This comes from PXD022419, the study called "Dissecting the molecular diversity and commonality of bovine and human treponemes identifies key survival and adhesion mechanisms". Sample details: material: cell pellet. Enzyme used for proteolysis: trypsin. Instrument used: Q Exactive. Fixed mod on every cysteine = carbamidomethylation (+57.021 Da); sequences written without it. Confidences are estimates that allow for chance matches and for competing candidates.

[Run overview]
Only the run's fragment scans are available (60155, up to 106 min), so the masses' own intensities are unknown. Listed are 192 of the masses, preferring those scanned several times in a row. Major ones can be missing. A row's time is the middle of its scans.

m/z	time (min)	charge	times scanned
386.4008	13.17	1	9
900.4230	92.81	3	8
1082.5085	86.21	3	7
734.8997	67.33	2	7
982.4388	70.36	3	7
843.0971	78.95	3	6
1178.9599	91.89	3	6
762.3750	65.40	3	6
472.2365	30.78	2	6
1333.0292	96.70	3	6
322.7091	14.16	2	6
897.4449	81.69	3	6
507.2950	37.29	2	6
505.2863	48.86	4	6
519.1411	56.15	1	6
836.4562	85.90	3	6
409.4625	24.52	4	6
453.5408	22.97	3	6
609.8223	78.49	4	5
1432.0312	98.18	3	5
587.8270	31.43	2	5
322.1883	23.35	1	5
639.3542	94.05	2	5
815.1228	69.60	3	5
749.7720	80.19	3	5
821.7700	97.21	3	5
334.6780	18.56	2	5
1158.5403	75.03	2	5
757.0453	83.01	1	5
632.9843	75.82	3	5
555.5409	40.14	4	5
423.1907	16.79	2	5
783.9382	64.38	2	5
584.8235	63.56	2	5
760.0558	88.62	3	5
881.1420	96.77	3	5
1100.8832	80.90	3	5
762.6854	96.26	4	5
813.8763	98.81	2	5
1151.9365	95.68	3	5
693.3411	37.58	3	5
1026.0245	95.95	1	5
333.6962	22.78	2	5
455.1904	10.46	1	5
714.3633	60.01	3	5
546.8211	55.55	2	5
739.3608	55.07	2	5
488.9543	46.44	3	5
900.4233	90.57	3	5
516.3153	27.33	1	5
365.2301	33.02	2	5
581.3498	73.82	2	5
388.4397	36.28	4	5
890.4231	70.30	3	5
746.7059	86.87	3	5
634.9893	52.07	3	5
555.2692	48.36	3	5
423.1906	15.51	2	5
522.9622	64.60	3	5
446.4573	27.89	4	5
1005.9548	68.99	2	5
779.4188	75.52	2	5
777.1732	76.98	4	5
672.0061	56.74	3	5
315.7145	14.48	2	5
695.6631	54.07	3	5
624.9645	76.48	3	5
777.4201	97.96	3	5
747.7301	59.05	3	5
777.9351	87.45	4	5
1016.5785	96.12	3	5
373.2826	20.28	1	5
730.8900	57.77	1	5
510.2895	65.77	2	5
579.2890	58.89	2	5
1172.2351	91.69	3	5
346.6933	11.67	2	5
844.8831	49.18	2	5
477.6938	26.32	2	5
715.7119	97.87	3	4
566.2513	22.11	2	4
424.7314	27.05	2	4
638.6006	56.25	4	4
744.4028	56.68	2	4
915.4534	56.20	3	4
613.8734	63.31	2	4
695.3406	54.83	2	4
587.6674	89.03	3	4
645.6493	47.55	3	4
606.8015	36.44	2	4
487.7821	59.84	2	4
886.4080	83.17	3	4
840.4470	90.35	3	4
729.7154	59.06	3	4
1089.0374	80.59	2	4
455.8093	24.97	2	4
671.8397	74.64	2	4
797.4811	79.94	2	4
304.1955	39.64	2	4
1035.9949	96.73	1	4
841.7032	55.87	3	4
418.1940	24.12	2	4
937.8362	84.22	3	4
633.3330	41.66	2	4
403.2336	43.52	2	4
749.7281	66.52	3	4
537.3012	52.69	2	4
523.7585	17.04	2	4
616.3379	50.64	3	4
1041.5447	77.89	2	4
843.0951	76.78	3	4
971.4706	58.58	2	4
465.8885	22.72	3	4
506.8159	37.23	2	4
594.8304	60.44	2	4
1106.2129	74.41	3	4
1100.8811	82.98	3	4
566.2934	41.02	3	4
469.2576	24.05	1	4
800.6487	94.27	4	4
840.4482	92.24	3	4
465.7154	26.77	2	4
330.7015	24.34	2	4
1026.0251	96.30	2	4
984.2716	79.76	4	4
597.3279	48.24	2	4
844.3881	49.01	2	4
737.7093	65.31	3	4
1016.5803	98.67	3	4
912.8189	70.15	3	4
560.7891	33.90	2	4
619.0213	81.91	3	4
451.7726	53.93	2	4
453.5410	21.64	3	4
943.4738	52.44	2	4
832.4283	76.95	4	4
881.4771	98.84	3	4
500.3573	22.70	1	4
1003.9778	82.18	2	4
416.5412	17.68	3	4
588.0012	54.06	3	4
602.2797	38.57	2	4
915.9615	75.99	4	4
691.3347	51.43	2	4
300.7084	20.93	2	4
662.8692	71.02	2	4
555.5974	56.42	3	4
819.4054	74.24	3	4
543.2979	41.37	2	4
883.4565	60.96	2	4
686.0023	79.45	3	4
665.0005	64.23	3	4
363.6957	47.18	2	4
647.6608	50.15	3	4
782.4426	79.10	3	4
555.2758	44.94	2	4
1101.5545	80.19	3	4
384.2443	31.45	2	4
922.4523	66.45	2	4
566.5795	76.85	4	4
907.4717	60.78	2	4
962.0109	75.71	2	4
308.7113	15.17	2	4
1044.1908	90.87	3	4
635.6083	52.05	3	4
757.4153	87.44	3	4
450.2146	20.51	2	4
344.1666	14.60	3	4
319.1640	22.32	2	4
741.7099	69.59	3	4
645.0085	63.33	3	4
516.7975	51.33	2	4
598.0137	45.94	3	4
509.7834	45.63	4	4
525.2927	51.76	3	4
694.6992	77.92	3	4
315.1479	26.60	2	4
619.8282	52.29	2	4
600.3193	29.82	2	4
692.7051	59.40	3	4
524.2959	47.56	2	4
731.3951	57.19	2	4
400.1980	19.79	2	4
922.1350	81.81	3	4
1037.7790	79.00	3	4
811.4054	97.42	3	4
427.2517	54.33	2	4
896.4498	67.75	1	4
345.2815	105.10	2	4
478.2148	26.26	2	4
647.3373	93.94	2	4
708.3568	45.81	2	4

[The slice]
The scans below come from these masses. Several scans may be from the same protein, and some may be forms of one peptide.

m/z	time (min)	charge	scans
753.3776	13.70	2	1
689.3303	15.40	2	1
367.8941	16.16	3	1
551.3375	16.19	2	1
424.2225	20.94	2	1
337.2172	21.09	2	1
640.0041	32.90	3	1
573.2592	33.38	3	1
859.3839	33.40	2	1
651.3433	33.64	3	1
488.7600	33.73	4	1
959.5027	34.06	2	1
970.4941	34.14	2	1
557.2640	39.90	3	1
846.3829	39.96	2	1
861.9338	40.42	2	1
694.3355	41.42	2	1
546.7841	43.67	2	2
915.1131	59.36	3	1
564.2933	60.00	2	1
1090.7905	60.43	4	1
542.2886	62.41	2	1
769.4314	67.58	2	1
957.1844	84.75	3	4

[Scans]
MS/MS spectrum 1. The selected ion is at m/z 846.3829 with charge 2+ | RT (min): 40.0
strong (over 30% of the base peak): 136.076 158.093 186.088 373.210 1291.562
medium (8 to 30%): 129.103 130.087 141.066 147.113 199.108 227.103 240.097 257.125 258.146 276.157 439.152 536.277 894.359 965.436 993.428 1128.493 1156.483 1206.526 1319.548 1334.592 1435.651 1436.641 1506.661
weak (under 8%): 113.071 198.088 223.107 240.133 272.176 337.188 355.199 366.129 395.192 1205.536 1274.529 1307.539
Peak labels: [(129.10, "y(1)-18"), (130.09, "y(1)-17"), (136.08, "immonium Y"), (147.11, "y(1)"), (158.09, "a(2)"), (186.09, "b(2)"), (199.11, "internal PE-28"), (227.10, "internal PE"), (240.10, "b(3)-17"), (257.13, "b(3)"), (258.15, "y(2)-18"), (276.16, "y(2)"), (355.20, "y(3)-18"), (373.21, "y(3)"), (536.28, "y(4)"), (894.36, "b(9)"), (965.44, "a(10)"), (993.43, "b(10)"), (1128.49, "a(11)"), (1156.48, "b(11)"), (1291.56, "a(12)"), (1319.55, "b(12)"), (1334.59, "y(11)"), (1435.65, "y(12)")]
Ranking:
- NAATEAEANVYYPEK plus a sodium ion in place of a proton (+21.982 Da), site not determined: 0.90
From: Treponemal membrane protein A (tmpA, P29721, Treponema phagedenis)

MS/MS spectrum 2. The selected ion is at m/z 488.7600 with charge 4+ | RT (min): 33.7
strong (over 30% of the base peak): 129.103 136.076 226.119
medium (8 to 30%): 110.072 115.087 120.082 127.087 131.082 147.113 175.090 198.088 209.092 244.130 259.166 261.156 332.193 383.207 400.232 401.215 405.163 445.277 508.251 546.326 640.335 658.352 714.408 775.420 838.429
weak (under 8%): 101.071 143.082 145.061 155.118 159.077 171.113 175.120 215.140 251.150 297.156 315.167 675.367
Peak labels: [(115.09, "internal AA-28"), (129.10, "y(1)-18"), (131.08, "y(2)^2"), (136.08, "immonium Y"), (143.08, "internal AA"), (145.06, "internal GS"), (147.11, "y(1)"), (159.08, "internal SA"), (171.11, "internal LG"), (215.14, "internal TL"), (244.13, "y(2)-17"), (261.16, "y(2)"), (297.16, "b(3)-17"), (315.17, "y(3)-17"), (332.19, "y(3)"), (383.21, "b(4)-18"), (401.22, "b(4)"), (445.28, "y(4)"), (546.33, "y(5)"), (658.35, "b(7)"), (675.37, "y(6)"), (838.43, "y(7)")]
Ranking:
- KANSLGSAAADKYETLANK: 0.99
From: Treponemal membrane protein A (tmpA, P29721, Treponema phagedenis)

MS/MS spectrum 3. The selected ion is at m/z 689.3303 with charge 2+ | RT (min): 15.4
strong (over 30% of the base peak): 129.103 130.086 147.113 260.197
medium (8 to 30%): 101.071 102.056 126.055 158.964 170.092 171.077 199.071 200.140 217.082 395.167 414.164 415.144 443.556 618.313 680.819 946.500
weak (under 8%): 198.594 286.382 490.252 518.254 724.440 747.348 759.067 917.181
Peak labels: [(101.07, "a(1)"), (102.06, "immonium E"), (129.10, "y(1)-18"), (130.09, "y(1)-17"), (147.11, "y(1)"), (199.07, "b(2)-17"), (200.14, "internal AK"), (217.08, "internal SE"), (260.20, "y(2)"), (414.16, "b(4)-18"), (415.14, "b(4)-17"), (490.25, "y(4)"), (618.31, "y(5)"), (680.82, "p-17^2"), (747.35, "y(6)"), (946.50, "y(8)")]
Ranking:
- QSSEAKEQDDLK: 0.99
From: Treponemal membrane protein A (tmpA, P29721, Treponema phagedenis)

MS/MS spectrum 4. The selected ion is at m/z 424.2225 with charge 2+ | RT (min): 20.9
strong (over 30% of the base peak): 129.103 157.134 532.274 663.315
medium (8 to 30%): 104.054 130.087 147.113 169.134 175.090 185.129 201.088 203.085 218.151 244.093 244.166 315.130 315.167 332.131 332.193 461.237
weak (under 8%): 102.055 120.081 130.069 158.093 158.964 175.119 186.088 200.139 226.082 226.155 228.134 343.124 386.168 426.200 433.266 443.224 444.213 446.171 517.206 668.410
Peak labels: [(102.06, "immonium E"), (104.05, "immonium M"), (129.10, "y(1)-18"), (130.09, "y(1)-17"), (147.11, "y(1)"), (157.13, "a(2)"), (158.09, "internal NA-28"), (175.09, "internal MA-28"), (185.13, "b(2)"), (186.09, "internal NA"), (200.14, "y(2)-18"), (201.09, "internal AE"), (203.09, "internal MA"), (218.15, "y(2)"), (226.08, "internal EN-18"), (244.09, "internal EN"), (315.13, "internal AEN"), (315.17, "y(3)-17"), (332.13, "internal MAE"), (332.19, "y(3)"), (386.17, "internal AENA"), (443.22, "y(4)-18"), (444.21, "y(4)-17"), (446.17, "internal MAEN"), (461.24, "y(4)"), (532.27, "y(5)"), (663.32, "y(6)")]
Ranking:
- ALMAENAK: 0.99
From: a variant or close relative of Treponemal membrane protein A (tmpA, P29721, Treponema phagedenis)

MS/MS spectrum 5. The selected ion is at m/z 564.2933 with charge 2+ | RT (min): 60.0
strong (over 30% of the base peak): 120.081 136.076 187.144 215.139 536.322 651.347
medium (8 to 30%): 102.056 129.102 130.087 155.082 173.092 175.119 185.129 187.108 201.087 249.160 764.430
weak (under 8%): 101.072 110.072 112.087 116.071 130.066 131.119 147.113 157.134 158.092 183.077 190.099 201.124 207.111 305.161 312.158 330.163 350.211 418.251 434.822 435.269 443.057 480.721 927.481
Peak labels: [(102.06, "a(1)"), (112.09, "immonium R-17"), (120.08, "immonium F"), (136.08, "immonium Y"), (158.09, "y(1)-17"), (173.09, "a(2)"), (175.12, "y(1)"), (183.08, "b(2)-18"), (187.14, "internal TL-28"), (201.09, "b(2)"), (215.14, "internal TL"), (305.16, "y(2)-17"), (418.25, "y(3)-17"), (435.27, "y(3)"), (536.32, "y(4)"), (651.35, "y(5)"), (764.43, "y(6)"), (927.48, "y(7)")]
Ranking:
- EAYIDTLFR: 0.99
From: tRNA dimethylallyltransferase (miaA, A0A0B7GWK4, Treponema phagedenis)

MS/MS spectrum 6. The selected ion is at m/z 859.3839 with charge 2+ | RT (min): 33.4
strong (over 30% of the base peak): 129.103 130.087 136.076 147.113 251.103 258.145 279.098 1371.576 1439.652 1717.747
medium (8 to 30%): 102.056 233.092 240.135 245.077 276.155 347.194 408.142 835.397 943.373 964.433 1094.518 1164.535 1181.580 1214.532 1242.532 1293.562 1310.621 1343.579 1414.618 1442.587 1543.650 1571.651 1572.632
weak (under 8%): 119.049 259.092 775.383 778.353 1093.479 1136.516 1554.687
Peak labels: [(102.06, "immonium E"), (129.10, "y(1)-18"), (130.09, "y(1)-17"), (136.08, "immonium Y"), (147.11, "y(1)"), (245.08, "internal DE"), (251.10, "a(2)"), (258.15, "y(2)-18"), (259.09, "internal EE"), (276.16, "y(2)"), (279.10, "b(2)"), (347.19, "y(3)"), (408.14, "b(3)"), (775.38, "y(7)"), (943.37, "b(7)"), (1164.54, "y(10)-17"), (1181.58, "y(10)"), (1214.53, "a(10)"), (1242.53, "b(10)"), (1310.62, "y(11)"), (1343.58, "a(11)"), (1371.58, "b(11)"), (1414.62, "a(12)"), (1439.65, "y(12)"), (1442.59, "b(12)"), (1543.65, "a(13)"), (1554.69, "y(13)"), (1571.65, "b(13)"), (1717.75, "p")]
Ranking:
- YDEESYRLGEEAEK: 0.99
From: Treponemal membrane protein A (tmpA, P29721, Treponema phagedenis)

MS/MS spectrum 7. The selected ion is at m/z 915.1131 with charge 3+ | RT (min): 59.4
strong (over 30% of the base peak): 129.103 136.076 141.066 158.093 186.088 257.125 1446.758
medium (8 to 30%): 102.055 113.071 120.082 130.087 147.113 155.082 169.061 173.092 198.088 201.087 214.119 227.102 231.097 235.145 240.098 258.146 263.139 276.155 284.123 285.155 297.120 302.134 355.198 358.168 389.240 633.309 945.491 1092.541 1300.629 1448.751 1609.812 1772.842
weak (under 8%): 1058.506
Relative to scan 1, this peptide measures about 1051.57 Da heavier. Recurring here: that scan's b(2), b(3), y(1) and y(2).
Peak labels: [(102.06, "immonium E"), (120.08, "immonium F"), (129.10, "y(1)-18"), (130.09, "y(1)-17"), (136.08, "immonium Y"), (147.11, "y(1)"), (155.08, "internal AT-18"), (158.09, "a(2)"), (169.06, "b(2)-17"), (173.09, "internal AT"), (186.09, "b(2)"), (201.09, "internal EA"), (214.12, "internal NV"), (227.10, "internal PE"), (231.10, "internal TE"), (235.15, "internal VY-28"), (240.10, "b(3)-17"), (257.13, "b(3)"), (258.15, "y(2)-18"), (263.14, "internal VY"), (276.16, "y(2)"), (284.12, "internal ATE-18"), (285.16, "internal ANV"), (302.13, "internal ATE"), (355.20, "internal PEK"), (358.17, "b(4)"), (389.24, "y(3)"), (633.31, "y(5)"), (945.49, "y(8)"), (1092.54, "y(9)"), (1446.76, "y(12)"), (1609.81, "y(13)")]
Ranking:
- NAATEAEANVYYPEKFAQIEDLEK: 0.99
From: Treponemal membrane protein A (tmpA, P29721, Treponema phagedenis)

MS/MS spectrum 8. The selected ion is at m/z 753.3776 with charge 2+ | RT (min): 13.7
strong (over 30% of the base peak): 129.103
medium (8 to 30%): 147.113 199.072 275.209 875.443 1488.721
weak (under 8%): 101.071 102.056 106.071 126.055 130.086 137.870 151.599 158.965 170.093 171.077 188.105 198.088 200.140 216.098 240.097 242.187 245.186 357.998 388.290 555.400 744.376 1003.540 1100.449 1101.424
Relative to scan 3, this peptide measures about 128.09 Da heavier. The peaks in common include that scan's y(1). Moved by the same mass: scan 3's y(2) to 388.29 (y(3) here), y(6) to 875.44 (y(7) here).
Peak labels: [(101.07, "a(1)"), (102.06, "immonium E"), (129.10, "y(1)-18"), (130.09, "y(1)-17"), (147.11, "y(1)"), (188.11, "a(2)"), (198.09, "b(2)-18"), (199.07, "b(2)-17"), (216.10, "b(2)"), (275.21, "y(2)"), (388.29, "y(3)"), (744.38, "p-18^2"), (875.44, "y(7)"), (1003.54, "y(8)"), (1100.45, "b(10)-18"), (1101.42, "b(10)-17")]
Ranking:
- QSSEAKEQDDLKK: 0.99
From: Treponemal membrane protein A (tmpA, P29721, Treponema phagedenis)

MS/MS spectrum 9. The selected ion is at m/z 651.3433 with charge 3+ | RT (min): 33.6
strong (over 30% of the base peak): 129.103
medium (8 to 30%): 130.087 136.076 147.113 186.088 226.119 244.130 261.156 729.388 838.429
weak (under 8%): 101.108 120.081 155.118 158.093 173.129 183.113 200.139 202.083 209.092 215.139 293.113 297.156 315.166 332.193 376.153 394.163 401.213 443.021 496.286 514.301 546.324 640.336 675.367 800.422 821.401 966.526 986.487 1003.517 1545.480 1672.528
The same neutral mass as scan 2, at another charge and at about the same time. Recurring here: scan 2's b(4), y(1), y(2), y(3), y(5), y(6) and y(7).
Peak labels: [(101.11, "a(1)"), (129.10, "y(1)-18"), (130.09, "y(1)-17"), (136.08, "immonium Y"), (147.11, "y(1)"), (158.09, "internal AN-28"), (183.11, "b(2)-17"), (186.09, "internal AN"), (200.14, "b(2)"), (202.08, "internal NS"), (215.14, "internal TL"), (244.13, "y(2)-17"), (261.16, "y(2)"), (293.11, "internal YE"), (297.16, "b(3)-17"), (315.17, "y(3)-17"), (332.19, "y(3)"), (376.15, "internal YET-18"), (394.16, "internal YET"), (401.21, "b(4)"), (496.29, "b(5)-18"), (514.30, "b(5)"), (546.32, "y(5)"), (640.34, "b(7)-18"), (675.37, "y(6)"), (729.39, "b(8)"), (800.42, "b(9)"), (821.40, "y(7)-17"), (838.43, "y(7)"), (966.53, "y(8)"), (986.49, "b(11)")]
Ranking:
- KANSLGSAAADKYETLANK: 0.99
From: Treponemal membrane protein A (tmpA, P29721, Treponema phagedenis)

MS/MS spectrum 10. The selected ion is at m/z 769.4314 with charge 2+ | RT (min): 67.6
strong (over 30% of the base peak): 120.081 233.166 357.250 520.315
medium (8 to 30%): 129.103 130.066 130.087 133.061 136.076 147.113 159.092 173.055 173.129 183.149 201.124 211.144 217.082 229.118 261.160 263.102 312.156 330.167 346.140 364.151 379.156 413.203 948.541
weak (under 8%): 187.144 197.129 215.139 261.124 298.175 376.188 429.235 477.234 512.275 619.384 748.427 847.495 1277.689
Peak labels: [(120.08, "immonium F"), (129.10, "y(1)-18"), (130.09, "y(1)-17"), (136.08, "immonium Y"), (147.11, "y(1)"), (173.13, "internal TV-28"), (183.15, "internal PI-28"), (187.14, "internal TL-28"), (197.13, "internal TL-18"), (201.12, "internal TV"), (211.14, "internal PI"), (215.14, "internal TL"), (217.08, "internal DT"), (229.12, "internal VE"), (233.17, "a(2)"), (261.12, "internal YP"), (261.16, "b(2)"), (263.10, "internal FD"), (312.16, "internal DTL-18"), (330.17, "internal DTL"), (346.14, "internal FDT-18"), (357.25, "y(3)"), (364.15, "internal FDT"), (376.19, "b(3)"), (429.24, "internal TVEV"), (477.23, "b(4)"), (520.32, "y(4)"), (619.38, "y(5)"), (748.43, "y(6)"), (847.50, "y(7)"), (948.54, "y(8)"), (1277.69, "y(11)")]
Ranking:
- LFDTLTVEVYPIK: 0.99
From: Acyl-CoA thioester hydrolase, YbgC/YbaW family (FUT82_00995, A0A0B7H1H2, Treponema phagedenis)

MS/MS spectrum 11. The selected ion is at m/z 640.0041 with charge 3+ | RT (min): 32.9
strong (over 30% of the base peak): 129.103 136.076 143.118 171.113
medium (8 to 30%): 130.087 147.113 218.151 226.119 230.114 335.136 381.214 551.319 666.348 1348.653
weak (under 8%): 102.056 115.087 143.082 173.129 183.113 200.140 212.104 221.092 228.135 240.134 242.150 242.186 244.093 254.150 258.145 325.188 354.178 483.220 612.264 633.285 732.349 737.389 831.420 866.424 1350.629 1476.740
Peak labels: [(102.06, "immonium E"), (115.09, "internal AA-28"), (129.10, "y(1)-18"), (130.09, "y(1)-17"), (136.08, "immonium Y"), (143.08, "internal AA"), (143.12, "a(2)"), (147.11, "y(1)"), (171.11, "b(2)"), (200.14, "y(2)-18"), (212.10, "internal AAS-18"), (218.15, "y(2)"), (226.12, "internal PQ"), (230.11, "internal AAS"), (242.15, "b(3)"), (242.19, "internal LK"), (244.09, "internal ADG"), (354.18, "internal PQQ"), (381.21, "y(3)"), (483.22, "internal PQQE"), (551.32, "y(5)"), (612.26, "internal PQQEE"), (666.35, "y(6)"), (737.39, "y(7)"), (866.42, "y(8)"), (1348.65, "y(12)"), (1476.74, "y(13)")]
Ranking:
- VAASLKPQQEEADGIYAK: 0.99
From: Treponemal membrane protein A (tmpA, P29721, Treponema phagedenis)
Further peaks fit a co-eluting peptide: YGNIVVDENQK, charge 2, m/z 639.82; its peaks: b(2) 221.09, b(3) 335.14, y(5) 633.29, y(6) 732.35, y(7) 831.42

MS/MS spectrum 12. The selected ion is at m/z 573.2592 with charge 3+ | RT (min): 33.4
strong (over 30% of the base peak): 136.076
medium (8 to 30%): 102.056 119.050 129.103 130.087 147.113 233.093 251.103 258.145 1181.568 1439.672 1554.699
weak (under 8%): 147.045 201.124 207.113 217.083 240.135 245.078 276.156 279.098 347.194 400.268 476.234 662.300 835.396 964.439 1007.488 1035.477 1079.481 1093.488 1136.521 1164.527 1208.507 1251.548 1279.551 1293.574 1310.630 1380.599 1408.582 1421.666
The same neutral mass as scan 6, at another charge and at about the same time. Recurring here: scan 6's b(2), y(1), y(2), y(3), y(11), y(12) and y(13).
Peak labels: [(102.06, "immonium E"), (129.10, "y(1)-18"), (130.09, "y(1)-17"), (136.08, "immonium Y"), (147.11, "y(1)"), (217.08, "internal ES"), (245.08, "internal DE"), (251.10, "a(2)"), (258.15, "y(2)-18"), (276.16, "y(2)"), (279.10, "b(2)"), (347.19, "y(3)"), (476.23, "y(4)"), (662.30, "y(6)"), (1310.63, "y(11)"), (1421.67, "y(12)-18"), (1439.67, "y(12)"), (1554.70, "y(13)")]
Ranking:
- YDEESYRLGEEAEK: 0.99
From: Treponemal membrane protein A (tmpA, P29721, Treponema phagedenis)

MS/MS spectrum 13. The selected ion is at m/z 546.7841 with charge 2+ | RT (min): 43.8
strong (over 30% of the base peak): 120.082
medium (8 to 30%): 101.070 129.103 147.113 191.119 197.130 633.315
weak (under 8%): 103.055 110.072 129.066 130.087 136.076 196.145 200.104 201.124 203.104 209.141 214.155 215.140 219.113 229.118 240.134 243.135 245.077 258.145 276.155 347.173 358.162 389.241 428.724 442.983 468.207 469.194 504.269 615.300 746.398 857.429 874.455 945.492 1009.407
Compared with scan 7, this peptide measures about 1650.76 Da lighter. The peaks in common include that scan's y(1), y(2), y(3), y(5) and y(8).
Peak labels: [(101.07, "immonium Q"), (120.08, "immonium F"), (129.10, "y(1)-18"), (130.09, "y(1)-17"), (147.11, "y(1)"), (191.12, "a(2)"), (200.10, "internal AQ"), (201.12, "internal DL-28"), (215.14, "internal IE-28"), (219.11, "b(2)"), (229.12, "internal DL"), (243.14, "internal IE"), (245.08, "internal ED"), (258.15, "y(2)-18"), (276.16, "y(2)"), (347.17, "b(3)"), (358.16, "internal IED"), (389.24, "y(3)"), (428.72, "y(7)-18^2"), (504.27, "y(4)"), (615.30, "y(5)-18"), (633.32, "y(5)"), (746.40, "y(6)"), (857.43, "y(7)-17"), (874.46, "y(7)"), (945.49, "y(8)")]
Ranking:
- FAQIEDLEK: 0.99
From: Treponemal membrane protein A (tmpA, P29721, Treponema phagedenis)

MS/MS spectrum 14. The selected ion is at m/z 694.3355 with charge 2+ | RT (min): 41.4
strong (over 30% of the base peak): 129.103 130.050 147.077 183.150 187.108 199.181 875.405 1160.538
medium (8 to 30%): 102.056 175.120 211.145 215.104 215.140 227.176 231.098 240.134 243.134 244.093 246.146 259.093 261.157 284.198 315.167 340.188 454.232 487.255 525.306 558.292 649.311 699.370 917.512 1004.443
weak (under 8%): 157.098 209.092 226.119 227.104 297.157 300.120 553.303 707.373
Peak labels: [(102.06, "immonium E"), (130.05, "y(1)-17"), (147.08, "y(1)"), (215.14, "a(2)"), (243.13, "b(2)"), (244.09, "internal EGG"), (246.15, "y(2)"), (340.19, "internal EPI"), (454.23, "internal PIEGG"), (699.37, "y(7)")]
Ranking:
- IESTEEPIEGGVQ: 0.90
From: Treponemal membrane protein A (tmpA, P29721, Treponema phagedenis)
Further peaks fit a co-eluting peptide: IIGVEPENAASMR, charge 2, m/z 693.86; its peaks: y(1) 175.12, b(2) 227.18, b(3) 284.20, y(6) 649.31, y(8) 875.41, y(9) 1004.44, y(11) 1160.54

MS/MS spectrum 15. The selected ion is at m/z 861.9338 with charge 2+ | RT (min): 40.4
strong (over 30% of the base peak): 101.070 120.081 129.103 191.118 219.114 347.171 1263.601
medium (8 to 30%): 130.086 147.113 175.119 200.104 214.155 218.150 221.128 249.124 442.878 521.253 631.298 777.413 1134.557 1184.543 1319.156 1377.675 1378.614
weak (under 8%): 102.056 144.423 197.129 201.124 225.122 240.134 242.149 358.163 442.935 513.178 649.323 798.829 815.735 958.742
Relative to scan 13, this peptide measures about 630.30 Da heavier. The peaks in common include scan 13's b(2), b(3) and y(1). Shifted by that mass: scan 13's y(4) to 1134.56 (y(10) here), y(5) to 1263.60 (y(11) here).
Peak labels: [(101.07, "immonium Q"), (102.06, "immonium E"), (120.08, "immonium F"), (129.10, "y(1)-18"), (130.09, "y(1)-17"), (147.11, "y(1)"), (191.12, "a(2)"), (200.10, "internal AQ"), (201.12, "y(2)-17"), (214.16, "internal QI-28"), (218.15, "y(2)"), (219.11, "b(2)"), (242.15, "internal QI"), (347.17, "b(3)"), (358.16, "internal IED"), (521.25, "y(5)"), (631.30, "y(6)-18"), (649.32, "y(6)"), (777.41, "y(7)"), (1134.56, "y(10)"), (1263.60, "y(11)")]
Ranking:
- FAQIEDLEKQSSEAK: 0.99
From: Treponemal membrane protein A (tmpA, P29721, Treponema phagedenis)

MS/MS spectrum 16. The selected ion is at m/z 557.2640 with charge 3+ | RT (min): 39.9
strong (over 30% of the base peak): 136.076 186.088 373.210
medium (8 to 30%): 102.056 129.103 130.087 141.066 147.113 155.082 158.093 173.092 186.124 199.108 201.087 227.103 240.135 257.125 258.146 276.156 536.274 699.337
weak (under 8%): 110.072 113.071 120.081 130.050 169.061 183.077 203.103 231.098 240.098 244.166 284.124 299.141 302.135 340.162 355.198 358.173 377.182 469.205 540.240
Against scan 1, this peptide measures about 21.98 Da lighter. The peaks in common include that scan's b(2), b(3), y(1), y(2), y(3) and y(4).
Peak labels: [(102.06, "immonium E"), (129.10, "y(1)-18"), (130.09, "y(1)-17"), (136.08, "immonium Y"), (147.11, "y(1)"), (155.08, "internal AT-18"), (158.09, "a(2)"), (169.06, "b(2)-17"), (173.09, "internal AT"), (183.08, "internal EA-18"), (186.09, "b(2)"), (199.11, "internal PE-28"), (201.09, "internal EA"), (203.10, "internal TE-28"), (227.10, "internal PE"), (231.10, "internal TE"), (240.10, "b(3)-17"), (257.13, "b(3)"), (258.15, "y(2)-18"), (276.16, "y(2)"), (284.12, "internal ATE-18"), (302.14, "internal ATE"), (340.16, "b(4)-18"), (355.20, "y(3)-18"), (358.17, "b(4)"), (373.21, "y(3)"), (377.18, "internal NVY"), (469.21, "b(5)-18"), (536.27, "y(4)"), (540.24, "b(6)-18"), (699.34, "y(5)")]
Ranking:
- NAATEAEANVYYPEK: 0.99
From: Treponemal membrane protein A (tmpA, P29721, Treponema phagedenis)

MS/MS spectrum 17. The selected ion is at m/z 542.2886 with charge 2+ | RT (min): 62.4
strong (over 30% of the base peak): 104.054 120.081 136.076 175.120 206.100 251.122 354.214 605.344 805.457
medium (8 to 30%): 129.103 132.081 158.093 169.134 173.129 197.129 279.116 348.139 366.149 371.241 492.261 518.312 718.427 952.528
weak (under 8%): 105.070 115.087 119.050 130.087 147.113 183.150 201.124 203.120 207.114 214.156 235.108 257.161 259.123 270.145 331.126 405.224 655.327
Peak labels: [(104.05, "immonium M"), (120.08, "immonium F"), (158.09, "y(1)-17"), (169.13, "internal PV-28"), (173.13, "internal SI-28"), (175.12, "y(1)"), (197.13, "internal PV"), (201.12, "internal SI"), (207.11, "internal FS-28"), (235.11, "internal FS"), (251.12, "a(2)"), (257.16, "y(2)-17"), (279.12, "b(2)"), (348.14, "b(3)-18"), (354.21, "y(3)-17"), (366.15, "b(3)"), (371.24, "y(3)"), (518.31, "y(4)"), (605.34, "y(5)"), (718.43, "y(6)"), (805.46, "y(7)"), (952.53, "y(8)")]
Ranking:
- MFSISFPVR: 0.99
From: Acyl-CoA thioester hydrolase, YbgC/YbaW family (FUT82_00995, A0A0B7H1H2, Treponema phagedenis)

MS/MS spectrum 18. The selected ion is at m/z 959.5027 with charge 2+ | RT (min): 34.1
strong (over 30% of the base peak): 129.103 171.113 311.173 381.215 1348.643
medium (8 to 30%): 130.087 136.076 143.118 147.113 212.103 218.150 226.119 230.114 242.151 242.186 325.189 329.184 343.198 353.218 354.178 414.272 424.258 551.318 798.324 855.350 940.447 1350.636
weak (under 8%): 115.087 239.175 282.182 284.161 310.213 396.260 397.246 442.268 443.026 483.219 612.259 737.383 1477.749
The same neutral mass as scan 11, at another charge. Recurring here: scan 11's b(2), b(3), y(1), y(2), y(3), y(5), y(7) and y(12).
Peak labels: [(129.10, "y(1)-18"), (130.09, "y(1)-17"), (136.08, "immonium Y"), (143.12, "a(2)"), (147.11, "y(1)"), (171.11, "b(2)"), (212.10, "internal AAS-18"), (218.15, "y(2)"), (226.12, "internal PQ"), (230.11, "internal AAS"), (242.15, "b(3)"), (242.19, "internal LK"), (311.17, "b(4)-18"), (329.18, "b(4)"), (343.20, "internal AASL"), (354.18, "internal PQQ"), (381.22, "y(3)"), (414.27, "a(5)"), (424.26, "b(5)-18"), (442.27, "b(5)"), (483.22, "internal PQQE"), (551.32, "y(5)"), (737.38, "y(7)"), (1348.64, "y(12)")]
Ranking:
- VAASLKPQQEEADGIYAK: 0.99
From: Treponemal membrane protein A (tmpA, P29721, Treponema phagedenis)

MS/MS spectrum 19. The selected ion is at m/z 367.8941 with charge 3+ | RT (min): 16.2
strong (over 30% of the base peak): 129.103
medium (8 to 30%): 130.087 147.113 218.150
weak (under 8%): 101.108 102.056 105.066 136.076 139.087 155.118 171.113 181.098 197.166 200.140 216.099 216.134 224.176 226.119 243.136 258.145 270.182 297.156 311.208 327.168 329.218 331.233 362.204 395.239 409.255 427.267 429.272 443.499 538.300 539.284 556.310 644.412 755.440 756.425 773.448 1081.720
Peak labels: [(101.11, "immonium K"), (102.06, "immonium E"), (129.10, "y(1)-18"), (130.09, "y(1)-17"), (147.11, "y(1)"), (200.14, "y(2)-18"), (216.13, "b(2)"), (218.15, "y(2)"), (311.21, "b(3)-18"), (329.22, "b(3)"), (331.23, "y(3)"), (427.27, "internal ANKL"), (644.41, "y(6)"), (755.44, "y(7)-18"), (756.43, "y(7)-17"), (773.45, "y(7)")]
Ranking:
- SKIEANKLAK: 0.99
From: Treponemal membrane protein A (tmpA, P29721, Treponema phagedenis)

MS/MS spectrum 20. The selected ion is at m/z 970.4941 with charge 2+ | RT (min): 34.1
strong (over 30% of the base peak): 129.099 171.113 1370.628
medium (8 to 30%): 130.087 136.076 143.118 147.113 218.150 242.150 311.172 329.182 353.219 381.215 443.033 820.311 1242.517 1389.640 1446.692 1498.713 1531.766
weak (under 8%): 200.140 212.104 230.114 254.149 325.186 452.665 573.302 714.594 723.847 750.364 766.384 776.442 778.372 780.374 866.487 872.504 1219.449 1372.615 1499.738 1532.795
Compared with scan 18, the neutral mass is about 21.98 Da heavier. Shared peaks include that scan's b(2), b(3), b(4), y(1), y(2) and y(3). Moved by the same mass: that scan's y(12) to 1370.63.
Peak labels: [(130.09, "y(1)-17"), (136.08, "immonium Y"), (143.12, "a(2)"), (147.11, "y(1)"), (171.11, "b(2)"), (200.14, "y(2)-18"), (212.10, "internal AAS-18"), (218.15, "y(2)"), (230.11, "internal AAS"), (242.15, "b(3)"), (311.17, "b(4)-18"), (329.18, "b(4)"), (381.22, "y(3)"), (723.85, "b(14)^2"), (1370.63, "y(12)"), (1372.62, "b(13)-17"), (1446.69, "b(14)"), (1498.71, "y(13)")]
Ranking:
- VAASLKPQQEEADGIYAK plus a sodium ion in place of a proton (+21.982 Da), site not determined: 0.90
From: Treponemal membrane protein A (tmpA, P29721, Treponema phagedenis)

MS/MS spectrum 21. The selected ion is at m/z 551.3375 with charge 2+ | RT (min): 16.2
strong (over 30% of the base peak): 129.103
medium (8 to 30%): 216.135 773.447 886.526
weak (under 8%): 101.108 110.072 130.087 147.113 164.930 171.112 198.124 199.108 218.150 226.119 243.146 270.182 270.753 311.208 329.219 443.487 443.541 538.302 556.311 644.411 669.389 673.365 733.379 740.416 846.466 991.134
Same neutral mass as scan 19, in a different charge state and at about the same time. Recurring here: scan 19's b(2), b(3), y(1), y(2), y(6) and y(7).
Peak labels: [(101.11, "immonium K"), (129.10, "y(1)-18"), (130.09, "y(1)-17"), (147.11, "y(1)"), (198.12, "b(2)-18"), (199.11, "b(2)-17"), (216.14, "b(2)"), (218.15, "y(2)"), (311.21, "b(3)-18"), (329.22, "b(3)"), (644.41, "y(6)"), (773.45, "y(7)")]
Ranking:
- SKIEANKLAK: 0.99
From: Treponemal membrane protein A (tmpA, P29721, Treponema phagedenis)

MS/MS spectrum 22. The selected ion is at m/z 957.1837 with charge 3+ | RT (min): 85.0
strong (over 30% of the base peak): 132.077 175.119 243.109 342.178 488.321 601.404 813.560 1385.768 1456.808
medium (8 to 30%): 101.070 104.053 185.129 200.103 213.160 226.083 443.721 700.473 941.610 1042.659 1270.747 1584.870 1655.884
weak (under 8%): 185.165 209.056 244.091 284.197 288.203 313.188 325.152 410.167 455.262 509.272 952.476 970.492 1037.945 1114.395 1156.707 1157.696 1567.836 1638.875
Peak labels: [(101.07, "immonium Q"), (104.05, "immonium M"), (175.12, "y(1)"), (185.13, "internal LA"), (185.17, "internal VL-28"), (200.10, "internal AQ"), (213.16, "internal VL"), (226.08, "b(2)-17"), (243.11, "b(2)"), (284.20, "internal VLA"), (288.20, "y(2)"), (313.19, "internal LAQ"), (325.15, "b(3)-17"), (342.18, "b(3)"), (455.26, "b(4)"), (488.32, "y(4)"), (509.27, "b(5)-17"), (601.40, "y(5)"), (700.47, "y(6)"), (813.56, "y(7)"), (941.61, "y(8)"), (970.49, "b(10)"), (1042.66, "y(9)"), (1156.71, "y(10)"), (1270.75, "y(11)")]
Ranking:
- NQVLAQSGTAMLAQANNNTQLVLSLLR as its M+1 isotope: 0.90
From: Flagellin (flaB, A0A0B7GSK7, Treponema phagedenis)

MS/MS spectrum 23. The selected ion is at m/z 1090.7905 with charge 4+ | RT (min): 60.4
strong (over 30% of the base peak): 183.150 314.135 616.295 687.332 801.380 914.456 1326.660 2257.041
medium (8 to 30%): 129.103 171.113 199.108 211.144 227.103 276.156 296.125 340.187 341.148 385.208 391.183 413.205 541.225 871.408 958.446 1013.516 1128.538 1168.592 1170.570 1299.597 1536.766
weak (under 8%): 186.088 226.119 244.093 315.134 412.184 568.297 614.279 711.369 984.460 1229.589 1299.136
Peak labels: [(129.10, "y(1)-18"), (171.11, "internal PT-28"), (183.15, "internal PL-28"), (186.09, "internal AN"), (199.11, "internal PT"), (211.14, "internal PL"), (226.12, "internal PQ"), (227.10, "internal PE"), (244.09, "internal NE"), (276.16, "y(2)"), (296.13, "internal ESP-18"), (314.14, "internal ESP"), (340.19, "internal LPE"), (341.15, "internal PEN"), (391.18, "y(3)"), (412.18, "internal PENA"), (413.21, "internal PTDV"), (541.23, "internal PENAE"), (568.30, "internal PIEVE"), (614.28, "b(6)"), (616.30, "y(5)"), (687.33, "y(6)"), (711.37, "y(13)-18^2"), (801.38, "y(7)"), (871.41, "b(8)"), (914.46, "y(8)"), (958.45, "b(9)"), (1013.52, "y(9)"), (1128.54, "y(10)"), (1168.59, "b(11)"), (1229.59, "y(11)"), (1326.66, "y(12)"), (1536.77, "y(14)"), (2257.04, "b(21)")]
Ranking:
- LANEADKESPLPENAEGFSKEPIEVEPLPTDVLNAPQDEK: 0.90
From: Treponemal membrane protein A (tmpA, P29721, Treponema phagedenis)

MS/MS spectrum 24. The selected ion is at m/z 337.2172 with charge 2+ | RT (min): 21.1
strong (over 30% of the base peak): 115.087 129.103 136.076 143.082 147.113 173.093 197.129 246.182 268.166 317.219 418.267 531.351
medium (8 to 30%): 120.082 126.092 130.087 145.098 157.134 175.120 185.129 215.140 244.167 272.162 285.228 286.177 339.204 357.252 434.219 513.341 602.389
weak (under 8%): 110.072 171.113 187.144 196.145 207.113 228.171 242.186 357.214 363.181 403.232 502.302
Peak labels: [(115.09, "a(2)"), (129.10, "y(1)-18"), (130.09, "y(1)-17"), (143.08, "b(2)"), (145.10, "internal TA-28"), (147.11, "y(1)"), (157.13, "internal AL-28"), (171.11, "internal AV"), (173.09, "internal TA"), (185.13, "internal AL"), (187.14, "internal LT-28"), (197.13, "internal LT-18"), (215.14, "internal LT"), (228.17, "a(3)"), (246.18, "y(2)"), (268.17, "internal ALT-18"), (272.16, "internal TAV"), (286.18, "internal ALT"), (317.22, "y(3)"), (339.20, "b(4)-18"), (357.21, "b(4)"), (418.27, "y(4)"), (513.34, "y(5)-18"), (531.35, "y(5)"), (602.39, "y(6)")]
Ranking:
- AALTAVK: 0.99
From: Treponemal membrane protein A (tmpA, P29721, Treponema phagedenis)

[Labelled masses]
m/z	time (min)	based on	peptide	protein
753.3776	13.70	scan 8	QSSEAKEQDDLKK	tmpA
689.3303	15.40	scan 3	QSSEAKEQDDLK	tmpA
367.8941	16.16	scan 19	SKIEANKLAK	tmpA
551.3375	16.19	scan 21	SKIEANKLAK	tmpA
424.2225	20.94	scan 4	ALMAENAK	a variant or close relative of tmpA
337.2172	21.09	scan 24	AALTAVK	tmpA
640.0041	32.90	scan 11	VAASLKPQQEEADGIYAK	tmpA
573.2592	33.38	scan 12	YDEESYRLGEEAEK	tmpA
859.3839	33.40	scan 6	YDEESYRLGEEAEK	tmpA
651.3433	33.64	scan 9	KANSLGSAAADKYETLANK	tmpA
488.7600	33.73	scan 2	KANSLGSAAADKYETLANK	tmpA
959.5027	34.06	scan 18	VAASLKPQQEEADGIYAK	tmpA
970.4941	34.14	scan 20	VAASLKPQQEEADGIYAK and a sodium ion in place of a proton (+21.982 Da), position not fixed by the fragments	tmpA
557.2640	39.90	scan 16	NAATEAEANVYYPEK	tmpA
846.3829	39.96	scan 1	NAATEAEANVYYPEK with a sodium ion in place of a proton (+21.982 Da); the site is not settled	tmpA
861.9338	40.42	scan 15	FAQIEDLEKQSSEAK	tmpA
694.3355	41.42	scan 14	IESTEEPIEGGVQ	tmpA
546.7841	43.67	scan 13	FAQIEDLEK	tmpA
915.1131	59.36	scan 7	NAATEAEANVYYPEKFAQIEDLEK	tmpA
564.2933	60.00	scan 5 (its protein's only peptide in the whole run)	EAYIDTLFR	miaA (rests on one peptide)
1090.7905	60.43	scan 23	LANEADKESPLPENAEGFSKEPIEVEPLPTDVLNAPQDEK	tmpA
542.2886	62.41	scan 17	MFSISFPVR	Acyl-CoA thioester hydrolase, YbgC/YbaW family (A0A0B7H1H2)
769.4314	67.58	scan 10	LFDTLTVEVYPIK	Acyl-CoA thioester hydrolase, YbgC/YbaW family (A0A0B7H1H2)
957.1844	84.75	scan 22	NQVLAQSGTAMLAQANNNTQLVLSLLR as its M+1 isotope	flaB

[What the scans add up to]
- Scans 1, 2, 3, 4, 6, 7, 8, 9, 11, 12, 13, 14, 15, 16, 18, 19, 20, 21, 23 and 24: 14 peptides of Treponemal membrane protein A (tmpA, P29721, Treponema phagedenis) or of its close relatives.
- Scans 10 and 17: 2 peptides of Acyl-CoA thioester hydrolase, YbgC/YbaW family (FUT82_00995, A0A0B7H1H2, Treponema phagedenis). These scans cover residues 1-9 and 68-80 of its 133 residues.